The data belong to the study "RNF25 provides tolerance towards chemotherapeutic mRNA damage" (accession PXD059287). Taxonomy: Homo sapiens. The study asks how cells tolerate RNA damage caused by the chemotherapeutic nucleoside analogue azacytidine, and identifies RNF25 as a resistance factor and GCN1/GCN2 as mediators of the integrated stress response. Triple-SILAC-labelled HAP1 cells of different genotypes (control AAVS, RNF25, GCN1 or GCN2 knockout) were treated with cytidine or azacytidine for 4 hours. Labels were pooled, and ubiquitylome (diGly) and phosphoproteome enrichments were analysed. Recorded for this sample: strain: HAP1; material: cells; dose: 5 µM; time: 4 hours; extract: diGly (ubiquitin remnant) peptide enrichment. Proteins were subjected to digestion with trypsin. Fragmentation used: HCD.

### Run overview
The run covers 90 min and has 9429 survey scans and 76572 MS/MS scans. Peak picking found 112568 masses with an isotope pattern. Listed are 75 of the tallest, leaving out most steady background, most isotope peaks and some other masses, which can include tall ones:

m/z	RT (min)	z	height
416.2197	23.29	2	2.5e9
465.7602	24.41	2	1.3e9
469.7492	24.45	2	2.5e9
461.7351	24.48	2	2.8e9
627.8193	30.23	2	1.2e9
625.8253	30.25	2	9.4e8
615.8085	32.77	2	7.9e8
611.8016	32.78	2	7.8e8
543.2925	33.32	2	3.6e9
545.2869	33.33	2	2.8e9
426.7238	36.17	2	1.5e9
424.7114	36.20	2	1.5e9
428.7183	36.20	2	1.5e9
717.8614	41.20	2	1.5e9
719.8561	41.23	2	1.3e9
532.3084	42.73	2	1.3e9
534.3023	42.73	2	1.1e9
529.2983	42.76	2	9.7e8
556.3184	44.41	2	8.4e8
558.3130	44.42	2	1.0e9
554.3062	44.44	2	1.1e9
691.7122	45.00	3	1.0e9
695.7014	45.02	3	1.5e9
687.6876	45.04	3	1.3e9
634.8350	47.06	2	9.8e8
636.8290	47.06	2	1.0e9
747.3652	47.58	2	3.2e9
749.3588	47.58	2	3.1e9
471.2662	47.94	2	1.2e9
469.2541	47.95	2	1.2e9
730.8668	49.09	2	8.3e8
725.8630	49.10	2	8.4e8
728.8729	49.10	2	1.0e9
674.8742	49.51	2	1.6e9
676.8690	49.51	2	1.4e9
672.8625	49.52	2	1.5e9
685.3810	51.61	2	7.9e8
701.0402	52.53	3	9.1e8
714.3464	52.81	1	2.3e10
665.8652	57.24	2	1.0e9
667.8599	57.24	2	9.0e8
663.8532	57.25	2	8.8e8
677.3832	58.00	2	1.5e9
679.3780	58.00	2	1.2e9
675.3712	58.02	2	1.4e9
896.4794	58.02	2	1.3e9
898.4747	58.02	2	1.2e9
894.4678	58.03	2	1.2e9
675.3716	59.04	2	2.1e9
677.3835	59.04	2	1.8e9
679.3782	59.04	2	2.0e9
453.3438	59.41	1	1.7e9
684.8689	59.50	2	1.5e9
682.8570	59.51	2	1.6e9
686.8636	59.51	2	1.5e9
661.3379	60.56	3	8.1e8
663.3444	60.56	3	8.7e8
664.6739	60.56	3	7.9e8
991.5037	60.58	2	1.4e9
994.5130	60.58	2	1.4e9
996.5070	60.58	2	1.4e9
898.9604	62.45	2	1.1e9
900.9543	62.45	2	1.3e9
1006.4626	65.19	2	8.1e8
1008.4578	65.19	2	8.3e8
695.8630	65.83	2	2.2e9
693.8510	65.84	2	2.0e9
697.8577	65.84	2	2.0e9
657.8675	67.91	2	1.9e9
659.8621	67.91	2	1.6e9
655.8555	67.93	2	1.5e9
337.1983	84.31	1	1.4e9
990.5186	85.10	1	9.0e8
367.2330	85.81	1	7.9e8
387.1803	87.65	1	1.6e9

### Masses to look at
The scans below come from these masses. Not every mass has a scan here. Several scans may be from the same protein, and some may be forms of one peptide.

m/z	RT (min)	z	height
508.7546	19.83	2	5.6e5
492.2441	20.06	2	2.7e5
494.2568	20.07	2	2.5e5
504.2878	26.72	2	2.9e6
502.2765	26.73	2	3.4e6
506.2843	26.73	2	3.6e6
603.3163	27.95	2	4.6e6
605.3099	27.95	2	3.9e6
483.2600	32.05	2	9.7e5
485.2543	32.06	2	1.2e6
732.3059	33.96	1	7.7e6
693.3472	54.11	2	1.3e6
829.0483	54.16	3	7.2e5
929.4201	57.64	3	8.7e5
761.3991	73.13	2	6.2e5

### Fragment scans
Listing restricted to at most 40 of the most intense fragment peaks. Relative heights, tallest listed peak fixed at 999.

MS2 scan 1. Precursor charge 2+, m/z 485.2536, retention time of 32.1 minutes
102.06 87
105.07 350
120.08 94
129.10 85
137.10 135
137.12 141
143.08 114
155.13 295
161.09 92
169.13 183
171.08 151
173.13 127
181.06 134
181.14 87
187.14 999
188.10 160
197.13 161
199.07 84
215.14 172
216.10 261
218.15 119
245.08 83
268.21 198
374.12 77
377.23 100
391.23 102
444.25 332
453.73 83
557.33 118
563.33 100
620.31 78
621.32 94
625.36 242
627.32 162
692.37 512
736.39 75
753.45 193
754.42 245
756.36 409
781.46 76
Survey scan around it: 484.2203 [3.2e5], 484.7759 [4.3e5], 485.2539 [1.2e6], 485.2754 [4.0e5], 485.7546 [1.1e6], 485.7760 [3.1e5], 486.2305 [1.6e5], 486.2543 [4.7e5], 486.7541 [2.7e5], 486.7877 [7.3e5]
Best match: NTEDEILK(+8.01), probability 99%
Source protein: Cell division cycle 5-like protein (CDC5L, Q99459)
Peak annotations: 155.13 -> y1; 216.10 -> b2; 625.36 -> y5; 268.21 -> y2; 188.10 -> a2; 137.12 -> y1-H2O; 102.06 -> Imm-E; 199.07 -> b2-NH3; 374.12 -> int(EDE); 736.39 -> y6-H2O

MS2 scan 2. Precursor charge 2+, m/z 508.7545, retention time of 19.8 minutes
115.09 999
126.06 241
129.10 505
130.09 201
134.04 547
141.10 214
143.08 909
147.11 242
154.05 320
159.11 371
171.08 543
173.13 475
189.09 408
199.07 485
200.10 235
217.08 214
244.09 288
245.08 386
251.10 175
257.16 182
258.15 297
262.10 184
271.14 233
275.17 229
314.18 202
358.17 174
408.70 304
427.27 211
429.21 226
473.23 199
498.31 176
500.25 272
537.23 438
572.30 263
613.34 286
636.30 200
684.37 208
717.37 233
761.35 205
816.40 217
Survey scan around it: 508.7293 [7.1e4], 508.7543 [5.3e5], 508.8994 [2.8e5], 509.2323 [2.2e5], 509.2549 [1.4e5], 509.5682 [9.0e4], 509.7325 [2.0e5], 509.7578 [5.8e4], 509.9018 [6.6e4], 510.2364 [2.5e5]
Best match: AALK(+114.04)ADAQD, probability 99%
Source protein: Small ribosomal subunit protein mS25 (MRPS25, P82663)
Peak annotations: 115.09 -> a2; 143.08 -> b2; 134.04 -> y1; 245.08 -> y2-NH3; 244.09 -> y2-H2O; 500.25 -> int(K(+114.04)ADA); 684.37 -> b6; 761.35 -> y6; 473.23 -> y8²⁺; 262.10 -> y2; 498.31 -> b4

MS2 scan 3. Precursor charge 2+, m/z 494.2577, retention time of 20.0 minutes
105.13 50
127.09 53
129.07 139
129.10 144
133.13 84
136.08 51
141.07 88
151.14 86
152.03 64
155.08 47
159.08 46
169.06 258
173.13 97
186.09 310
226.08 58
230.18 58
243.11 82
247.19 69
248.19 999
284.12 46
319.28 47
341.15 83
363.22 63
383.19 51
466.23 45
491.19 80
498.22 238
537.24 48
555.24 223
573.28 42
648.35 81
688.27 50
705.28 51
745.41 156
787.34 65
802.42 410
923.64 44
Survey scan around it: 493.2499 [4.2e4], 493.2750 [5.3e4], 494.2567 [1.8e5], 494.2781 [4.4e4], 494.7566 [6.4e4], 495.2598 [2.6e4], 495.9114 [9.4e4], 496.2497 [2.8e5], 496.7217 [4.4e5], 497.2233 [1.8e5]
Best match: GQGPGEVDPK(+4.03), probability 99%
Source protein: NADH dehydrogenase [ubiquinone] 1 beta subcomplex subunit 7 (NDUFB7, P17568)
Peak annotations: 248.19 -> y2; 802.42 -> y8; 186.09 -> b2; 169.06 -> b2-NH3; 498.22 -> int(PGEVD); 745.41 -> y7; 151.14 -> y1; 133.13 -> y1-H2O; 341.15 -> int(GPGE); 243.11 -> b3; 648.35 -> y6; 363.22 -> y3; 230.18 -> y2-H2O; 226.08 -> b3-NH3; 127.09 -> int(GP-CO); 383.19 -> int(PGEV); 155.08 -> int(GP); 284.12 -> int(PGE)

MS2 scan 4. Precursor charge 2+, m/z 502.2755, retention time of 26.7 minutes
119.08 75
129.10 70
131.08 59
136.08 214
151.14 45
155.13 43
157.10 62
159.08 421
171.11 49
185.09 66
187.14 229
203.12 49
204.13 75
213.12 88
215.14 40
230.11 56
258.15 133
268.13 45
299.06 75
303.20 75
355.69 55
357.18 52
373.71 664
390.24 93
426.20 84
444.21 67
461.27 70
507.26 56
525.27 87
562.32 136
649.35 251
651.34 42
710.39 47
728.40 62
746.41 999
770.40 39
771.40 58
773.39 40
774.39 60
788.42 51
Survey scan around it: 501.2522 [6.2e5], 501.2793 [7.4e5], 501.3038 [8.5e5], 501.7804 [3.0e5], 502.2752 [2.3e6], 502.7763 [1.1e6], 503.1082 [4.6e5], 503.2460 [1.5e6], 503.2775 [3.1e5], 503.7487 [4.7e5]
Best match: TGVPSTASVGK, probability 99%
Source protein: Protein ITPRID2 (ITPRID2, P28290)
Peak annotations: 746.41 -> y8; 373.71 -> y8²⁺; 159.08 -> b2; 649.35 -> y7; 562.32 -> y6; 258.15 -> b3; 390.24 -> y4; 525.27 -> b6-H2O; 303.20 -> y3; 204.13 -> y2; 461.27 -> y5; 129.10 -> y1-H2O; 444.21 -> int(PSTAS); 185.09 -> int(PS); 157.10 -> int(GV); 728.40 -> y8-H2O; 131.08 -> a2; 357.18 -> int(PSTA)

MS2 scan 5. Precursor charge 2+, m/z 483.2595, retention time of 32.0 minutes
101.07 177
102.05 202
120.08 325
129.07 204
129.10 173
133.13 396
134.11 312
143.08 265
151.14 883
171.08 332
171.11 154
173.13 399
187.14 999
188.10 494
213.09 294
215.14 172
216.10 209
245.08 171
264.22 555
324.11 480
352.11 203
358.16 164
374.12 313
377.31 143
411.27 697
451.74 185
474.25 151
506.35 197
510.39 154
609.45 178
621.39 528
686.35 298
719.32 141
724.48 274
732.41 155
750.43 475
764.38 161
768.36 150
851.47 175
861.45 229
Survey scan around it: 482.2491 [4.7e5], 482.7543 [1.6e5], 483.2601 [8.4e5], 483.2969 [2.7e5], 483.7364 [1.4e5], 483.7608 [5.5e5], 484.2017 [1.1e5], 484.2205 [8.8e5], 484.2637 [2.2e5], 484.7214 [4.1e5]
Against scan 1, the neutral mass is about 3.99 Da lighter. Shared peaks include scan 1's b2. Shifted by that mass: that scan's y1 to 151.14, y2 to 264.22, y5 to 621.39.
Best match: NTEDEILK(+4.03), probability 99%
Source protein: Cell division cycle 5-like protein (CDC5L, Q99459)
Peak annotations: 151.14 -> y1; 264.22 -> y2; 621.39 -> y5; 188.10 -> a2; 750.43 -> y6; 133.13 -> y1-H2O; 374.12 -> int(EDE); 134.11 -> y1-NH3; 216.10 -> b2; 102.05 -> Imm-E; 506.35 -> y4; 851.47 -> y7; 358.16 -> int(DEI); 732.41 -> y6-H2O; 474.25 -> parent-H2O²⁺; 377.31 -> y3

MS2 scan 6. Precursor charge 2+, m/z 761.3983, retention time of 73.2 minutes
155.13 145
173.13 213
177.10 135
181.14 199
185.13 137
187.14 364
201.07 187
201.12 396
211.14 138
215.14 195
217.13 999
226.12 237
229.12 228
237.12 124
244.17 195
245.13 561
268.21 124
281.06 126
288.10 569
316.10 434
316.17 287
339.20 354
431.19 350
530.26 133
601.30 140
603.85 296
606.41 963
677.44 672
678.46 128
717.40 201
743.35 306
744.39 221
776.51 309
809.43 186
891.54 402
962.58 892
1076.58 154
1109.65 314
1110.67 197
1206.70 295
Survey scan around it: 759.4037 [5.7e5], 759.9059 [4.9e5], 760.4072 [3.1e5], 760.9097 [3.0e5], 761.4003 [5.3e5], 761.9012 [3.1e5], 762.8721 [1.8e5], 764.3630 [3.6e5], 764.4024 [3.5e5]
Best match: SC[+125.0477]PFADVAPLQLK[+8.0142], probability 90%
Source protein: Apoptosis regulatory protein Siva (SIVA1, O15304)
Peak annotations: 217.13 -> int(PF-CO); 606.41 -> y5; 962.58 -> y9; 677.44 -> y6; 288.10 -> a2; 245.13 -> int(PF); 316.10 -> b2; 891.54 -> y8; 339.20 -> int(PLQ); 431.19 -> int(PFAD); 1109.65 -> y10; 776.51 -> y7; 603.85 -> y11²⁺; 1206.70 -> y11; 316.17 -> int(PFA); 155.13 -> y1; 601.30 -> int(PFADVA); 211.14 -> int(PL); 530.26 -> int(PFADV); 268.21 -> y2

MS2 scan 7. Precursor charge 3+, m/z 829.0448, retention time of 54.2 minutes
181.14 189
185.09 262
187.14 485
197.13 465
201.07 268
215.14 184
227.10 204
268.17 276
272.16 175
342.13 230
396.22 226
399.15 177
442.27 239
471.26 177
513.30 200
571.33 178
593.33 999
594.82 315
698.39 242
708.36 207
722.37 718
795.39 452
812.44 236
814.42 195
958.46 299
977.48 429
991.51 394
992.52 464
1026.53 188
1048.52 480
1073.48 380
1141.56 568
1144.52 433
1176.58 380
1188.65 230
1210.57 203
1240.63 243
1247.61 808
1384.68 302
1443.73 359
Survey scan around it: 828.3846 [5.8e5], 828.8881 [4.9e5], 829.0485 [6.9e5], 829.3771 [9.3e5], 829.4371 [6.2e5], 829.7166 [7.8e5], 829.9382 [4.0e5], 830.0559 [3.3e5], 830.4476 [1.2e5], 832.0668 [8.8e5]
Best match: DK(+114.04)LNINPEDGMADYSDPSYVK, probability 99%
Source protein: Cell division cycle 5-like protein (CDC5L, Q99459)
Peak annotations: 593.33 -> y5; 795.39 -> y7; 1144.52 -> y10; 1073.48 -> y9; 958.46 -> y8; 698.39 -> b5; 812.44 -> b6; 342.13 -> int(PED); 708.36 -> y6; 1210.57 -> b10; 471.26 -> b3

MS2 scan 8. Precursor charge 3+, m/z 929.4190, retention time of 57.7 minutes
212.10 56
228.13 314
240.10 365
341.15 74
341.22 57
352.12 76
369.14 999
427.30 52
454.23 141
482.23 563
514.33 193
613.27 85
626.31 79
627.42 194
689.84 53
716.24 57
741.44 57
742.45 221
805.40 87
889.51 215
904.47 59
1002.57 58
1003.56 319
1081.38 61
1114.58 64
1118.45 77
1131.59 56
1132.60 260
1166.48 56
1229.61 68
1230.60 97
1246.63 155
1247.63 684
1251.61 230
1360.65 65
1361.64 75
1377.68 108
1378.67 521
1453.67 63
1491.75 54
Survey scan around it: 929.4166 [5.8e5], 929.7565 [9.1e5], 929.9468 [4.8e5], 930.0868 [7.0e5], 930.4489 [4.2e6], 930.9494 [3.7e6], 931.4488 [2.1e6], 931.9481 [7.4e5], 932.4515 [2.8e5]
Best match: LNINPEDGMADYSDPSYVK(+114.04)QMER, probability 90%
Source protein: Cell division cycle 5-like protein (CDC5L, Q99459)
Peak annotations: 228.13 -> b2; 1251.61 -> y9; 805.40 -> y5; 626.31 -> y9²⁺; 1453.67 -> y11; 904.47 -> y6; 341.22 -> b3

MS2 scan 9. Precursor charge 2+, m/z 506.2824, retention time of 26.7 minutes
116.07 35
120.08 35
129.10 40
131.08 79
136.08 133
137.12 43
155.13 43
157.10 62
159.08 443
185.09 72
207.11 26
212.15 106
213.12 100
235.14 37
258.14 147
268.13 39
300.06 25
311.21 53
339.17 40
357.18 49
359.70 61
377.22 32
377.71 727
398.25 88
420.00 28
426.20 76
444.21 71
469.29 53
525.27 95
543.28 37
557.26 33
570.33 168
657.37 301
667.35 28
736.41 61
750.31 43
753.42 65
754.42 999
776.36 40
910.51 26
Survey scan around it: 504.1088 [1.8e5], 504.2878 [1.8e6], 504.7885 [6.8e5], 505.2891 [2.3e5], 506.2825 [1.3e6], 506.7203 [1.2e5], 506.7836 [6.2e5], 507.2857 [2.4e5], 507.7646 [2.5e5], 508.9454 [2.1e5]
Relative to scan 4, this peptide measures about 8.01 Da heavier. The peaks in common include scan 4's b2 and b3. Moved by the same mass: that scan's y2 to 212.15, y3 to 311.21, y4 to 398.25, y5 to 469.29, y6 to 570.33.
Best match: TGVPSTASVGK(+8.01), probability 99%
Source protein: Protein ITPRID2 (ITPRID2, P28290)
Peak annotations: 754.42 -> y8; 377.71 -> y8²⁺; 159.08 -> b2; 657.37 -> y7; 570.33 -> y6; 258.14 -> b3; 212.15 -> y2; 525.27 -> b6-H2O; 398.25 -> y4; 131.08 -> a2; 185.09 -> int(PS); 444.21 -> int(PSTAS); 157.10 -> int(GV); 736.41 -> y8-H2O; 311.21 -> y3; 469.29 -> y5; 357.18 -> int(PSTA); 155.13 -> y1; 137.12 -> y1-H2O; 129.10 -> int(GV-CO); 235.14 -> y5²⁺; 543.28 -> b6; 910.51 -> y10

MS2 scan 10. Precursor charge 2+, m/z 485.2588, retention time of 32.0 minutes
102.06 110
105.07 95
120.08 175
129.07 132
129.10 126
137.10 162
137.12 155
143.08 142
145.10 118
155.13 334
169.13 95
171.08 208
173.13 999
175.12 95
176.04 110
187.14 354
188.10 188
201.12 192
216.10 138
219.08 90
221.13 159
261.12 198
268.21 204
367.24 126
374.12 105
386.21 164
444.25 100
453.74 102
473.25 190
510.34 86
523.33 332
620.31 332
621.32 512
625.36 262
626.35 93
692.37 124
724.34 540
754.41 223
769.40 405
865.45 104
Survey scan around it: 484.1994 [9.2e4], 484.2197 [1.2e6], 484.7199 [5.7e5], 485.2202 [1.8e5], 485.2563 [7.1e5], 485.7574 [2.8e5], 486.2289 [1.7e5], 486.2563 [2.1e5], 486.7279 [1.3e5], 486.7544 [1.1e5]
The same precursor as scan 1 and at about the same time. Recurring here: scan 1's b2, y1, y2 and y5.
Best match: NTEDEILK(+8.01), probability 90%
Source protein: Cell division cycle 5-like protein (CDC5L, Q99459)
Peak annotations: 155.13 -> y1; 625.36 -> y5; 754.41 -> y6; 268.21 -> y2; 188.10 -> a2; 137.12 -> y1-H2O; 216.10 -> b2; 102.06 -> Imm-E; 510.34 -> y4

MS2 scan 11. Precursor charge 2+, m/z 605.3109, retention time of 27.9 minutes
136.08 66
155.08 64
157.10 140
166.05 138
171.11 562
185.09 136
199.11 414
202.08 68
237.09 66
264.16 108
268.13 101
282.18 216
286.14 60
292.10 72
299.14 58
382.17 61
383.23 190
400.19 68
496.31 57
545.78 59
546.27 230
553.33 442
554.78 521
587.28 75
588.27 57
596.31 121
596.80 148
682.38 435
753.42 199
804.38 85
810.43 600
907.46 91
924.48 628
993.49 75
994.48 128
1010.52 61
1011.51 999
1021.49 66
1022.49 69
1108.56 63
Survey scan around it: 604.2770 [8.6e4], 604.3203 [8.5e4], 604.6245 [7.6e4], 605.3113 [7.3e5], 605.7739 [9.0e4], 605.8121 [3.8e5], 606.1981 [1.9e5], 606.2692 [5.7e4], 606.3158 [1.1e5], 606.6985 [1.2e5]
Best match: TPSNGAEGLTPR(+10.01), probability 99%
Source protein: Cell division cycle 5-like protein (CDC5L, Q99459)
Peak annotations: 1011.51 -> y10; 924.48 -> y9; 810.43 -> y8; 171.11 -> a2; 554.78 -> y11²⁺; 553.33 -> y5; 682.38 -> y6; 199.11 -> b2; 546.27 -> y11-NH3²⁺; 282.18 -> y2; 753.42 -> y7; 383.23 -> y3; 596.80 -> parent-NH3²⁺; 157.10 -> int(PS-CO); 185.09 -> int(PS); 994.48 -> y10-NH3; 596.31 -> parent-H2O²⁺; 268.13 -> b3-H2O; 907.46 -> y9-NH3; 993.49 -> y10-H2O; 202.08 -> int(SN); 400.19 -> b4; 1108.56 -> y11; 382.17 -> b4-H2O; 286.14 -> b3; 545.78 -> y11-H2O²⁺; 299.14 -> int(PSN); 496.31 -> y4

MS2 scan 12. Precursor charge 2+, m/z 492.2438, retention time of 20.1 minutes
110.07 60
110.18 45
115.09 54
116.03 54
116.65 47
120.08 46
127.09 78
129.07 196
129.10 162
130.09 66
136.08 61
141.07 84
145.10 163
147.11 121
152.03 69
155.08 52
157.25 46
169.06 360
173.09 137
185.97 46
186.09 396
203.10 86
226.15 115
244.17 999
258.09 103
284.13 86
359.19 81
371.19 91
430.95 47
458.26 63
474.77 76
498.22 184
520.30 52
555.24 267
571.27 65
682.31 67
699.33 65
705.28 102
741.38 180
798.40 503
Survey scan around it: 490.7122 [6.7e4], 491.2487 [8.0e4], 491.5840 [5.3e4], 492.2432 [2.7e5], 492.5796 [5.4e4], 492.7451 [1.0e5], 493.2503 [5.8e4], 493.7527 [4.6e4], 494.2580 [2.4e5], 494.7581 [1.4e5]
Against scan 3, the neutral mass is about 4.03 Da lighter. Recurring here: that scan's b2. Shifted by that mass: that scan's y1 to 147.11, y2 to 244.17, y3 to 359.19, y7 to 741.38, y8 to 798.40.
Best match: GQGPGEVDPK, probability 95%
Source protein: NADH dehydrogenase [ubiquinone] 1 beta subcomplex subunit 7 (NDUFB7, P17568)
Peak annotations: 244.17 -> y2; 798.40 -> y8; 186.09 -> b2; 169.06 -> b2-NH3; 498.22 -> int(PGEVD); 741.38 -> y7; 129.10 -> y1-H2O; 147.11 -> y1; 226.15 -> y2-H2O; 371.19 -> y7²⁺; 284.13 -> int(PGE); 359.19 -> y3; 127.09 -> int(GP-CO); 130.09 -> y1-NH3; 458.26 -> y4; 155.08 -> int(GP)

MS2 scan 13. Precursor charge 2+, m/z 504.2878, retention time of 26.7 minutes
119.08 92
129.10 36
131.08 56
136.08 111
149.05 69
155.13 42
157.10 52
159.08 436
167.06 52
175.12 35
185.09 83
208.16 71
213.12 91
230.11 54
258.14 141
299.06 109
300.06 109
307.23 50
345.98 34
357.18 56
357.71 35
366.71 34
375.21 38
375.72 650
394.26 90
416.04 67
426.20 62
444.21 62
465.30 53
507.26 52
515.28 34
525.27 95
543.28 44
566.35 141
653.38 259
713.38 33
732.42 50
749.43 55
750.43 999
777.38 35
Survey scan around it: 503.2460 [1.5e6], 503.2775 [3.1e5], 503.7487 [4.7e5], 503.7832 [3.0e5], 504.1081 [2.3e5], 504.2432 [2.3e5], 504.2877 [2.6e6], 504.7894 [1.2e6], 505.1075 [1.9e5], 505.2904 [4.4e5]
Against scan 4, the neutral mass is about 4.02 Da heavier. Recurring here: scan 4's b2 and b3. Shifted by that mass: that scan's y2 to 208.16, y3 to 307.23, y4 to 394.26, y5 to 465.30, y6 to 566.35.
Best match: TGVPSTASVGK(+4.03), probability 99%
Source protein: Protein ITPRID2 (ITPRID2, P28290)
Peak annotations: 750.43 -> y8; 375.72 -> y8²⁺; 159.08 -> b2; 653.38 -> y7; 566.35 -> y6; 258.14 -> b3; 525.27 -> b6-H2O; 394.26 -> y4; 185.09 -> int(PS); 208.16 -> y2; 444.21 -> int(PSTAS); 131.08 -> a2; 357.18 -> int(PSTA); 465.30 -> y5; 157.10 -> int(GV); 307.23 -> y3; 732.42 -> y8-H2O; 543.28 -> b6; 129.10 -> int(GV-CO); 366.71 -> y8-H2O²⁺; 515.28 -> a6

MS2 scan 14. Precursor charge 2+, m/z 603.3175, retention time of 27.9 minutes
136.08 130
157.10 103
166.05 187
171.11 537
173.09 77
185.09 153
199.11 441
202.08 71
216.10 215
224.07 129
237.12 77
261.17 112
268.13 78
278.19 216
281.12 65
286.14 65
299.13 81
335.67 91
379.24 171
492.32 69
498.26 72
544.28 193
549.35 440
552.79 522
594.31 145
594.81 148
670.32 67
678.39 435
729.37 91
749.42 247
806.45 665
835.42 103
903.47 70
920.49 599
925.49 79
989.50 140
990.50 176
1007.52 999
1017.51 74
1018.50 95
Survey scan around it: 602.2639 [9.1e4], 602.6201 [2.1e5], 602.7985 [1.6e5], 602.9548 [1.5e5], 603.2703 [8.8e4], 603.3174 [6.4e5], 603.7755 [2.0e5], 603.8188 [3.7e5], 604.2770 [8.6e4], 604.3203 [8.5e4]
Against scan 11, the neutral mass is about 3.99 Da lighter. Shared peaks include scan 11's b2 and b3. Shifted by that mass: that scan's y2 to 278.19, y3 to 379.24, y4 to 492.32, y5 to 549.35, y6 to 678.39.
Best match: TPSNGAEGLTPR(+6.02), probability 99%
Source protein: Cell division cycle 5-like protein (CDC5L, Q99459)
Peak annotations: 1007.52 -> y10; 806.45 -> y8; 920.49 -> y9; 171.11 -> a2; 552.79 -> y11²⁺; 199.11 -> b2; 549.35 -> y5; 678.39 -> y6; 749.42 -> y7; 278.19 -> y2; 544.28 -> y11-NH3²⁺; 990.50 -> y10-NH3; 379.24 -> y3; 185.09 -> int(PS); 594.81 -> parent-NH3²⁺; 594.31 -> parent-H2O²⁺; 261.17 -> y2-NH3; 157.10 -> int(PS-CO); 299.13 -> int(PSN); 268.13 -> b3-H2O; 202.08 -> int(SN); 903.47 -> y9-NH3; 492.32 -> y4; 286.14 -> b3; 281.12 -> int(PSN-H2O)

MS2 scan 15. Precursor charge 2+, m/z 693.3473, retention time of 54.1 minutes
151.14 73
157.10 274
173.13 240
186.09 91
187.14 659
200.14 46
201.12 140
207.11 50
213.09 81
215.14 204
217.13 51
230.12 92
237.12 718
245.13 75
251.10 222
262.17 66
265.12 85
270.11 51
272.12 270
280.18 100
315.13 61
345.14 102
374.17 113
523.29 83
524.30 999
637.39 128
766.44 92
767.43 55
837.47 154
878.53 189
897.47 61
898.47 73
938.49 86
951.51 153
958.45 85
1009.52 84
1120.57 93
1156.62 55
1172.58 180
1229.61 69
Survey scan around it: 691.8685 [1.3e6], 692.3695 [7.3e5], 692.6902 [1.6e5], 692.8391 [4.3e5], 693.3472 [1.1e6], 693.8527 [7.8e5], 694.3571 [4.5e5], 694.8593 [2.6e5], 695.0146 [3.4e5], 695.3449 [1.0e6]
Best match: GVDYNAEIPFEK(+4.03), probability 99%
Source protein: Cell division cycle 5-like protein (CDC5L, Q99459)
Peak annotations: 524.30 -> y4; 157.10 -> b2; 272.12 -> b3; 837.47 -> y7; 951.51 -> y8; 637.39 -> y5; 374.17 -> int(PFE); 280.18 -> y2; 766.44 -> y6; 151.14 -> y1; 1229.61 -> y10; 262.17 -> y2-H2O; 315.13 -> int(NAE)

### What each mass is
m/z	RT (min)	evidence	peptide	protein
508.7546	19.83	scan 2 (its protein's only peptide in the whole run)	AALK(+114.04)ADAQD	MRPS25 (rests on one peptide)
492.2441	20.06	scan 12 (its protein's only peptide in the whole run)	GQGPGEVDPK	NDUFB7 (rests on one peptide)
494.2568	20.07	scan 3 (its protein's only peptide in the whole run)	GQGPGEVDPK(+4.03)	NDUFB7 (rests on one peptide)
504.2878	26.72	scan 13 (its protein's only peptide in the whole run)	TGVPSTASVGK(+4.03)	ITPRID2 (rests on one peptide)
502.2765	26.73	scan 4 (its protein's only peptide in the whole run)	TGVPSTASVGK	ITPRID2 (rests on one peptide)
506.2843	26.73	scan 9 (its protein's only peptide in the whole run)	TGVPSTASVGK(+8.01)	ITPRID2 (rests on one peptide)
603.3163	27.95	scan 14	TPSNGAEGLTPR(+6.02)	CDC5L
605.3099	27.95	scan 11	TPSNGAEGLTPR(+10.01)	CDC5L
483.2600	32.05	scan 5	NTEDEILK(+4.03)	CDC5L
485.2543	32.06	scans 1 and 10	NTEDEILK(+8.01)	CDC5L
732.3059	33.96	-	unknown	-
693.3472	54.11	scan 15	GVDYNAEIPFEK(+4.03)	CDC5L
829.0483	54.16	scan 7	DK(+114.04)LNINPEDGMADYSDPSYVK	CDC5L
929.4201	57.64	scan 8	LNINPEDGMADYSDPSYVK(+114.04)QMER	CDC5L
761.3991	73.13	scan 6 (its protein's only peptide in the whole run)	SC[+125.0477]PFADVAPLQLK[+8.0142]	SIVA1 (rests on one peptide)

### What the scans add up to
- Scans 1, 5, 7, 8, 10, 11, 14 and 15: 5 peptides of Cell division cycle 5-like protein (CDC5L, Q99459). These scans cover residues 13-20, 207-218, 415-426 and 446-470 of its 802 residues.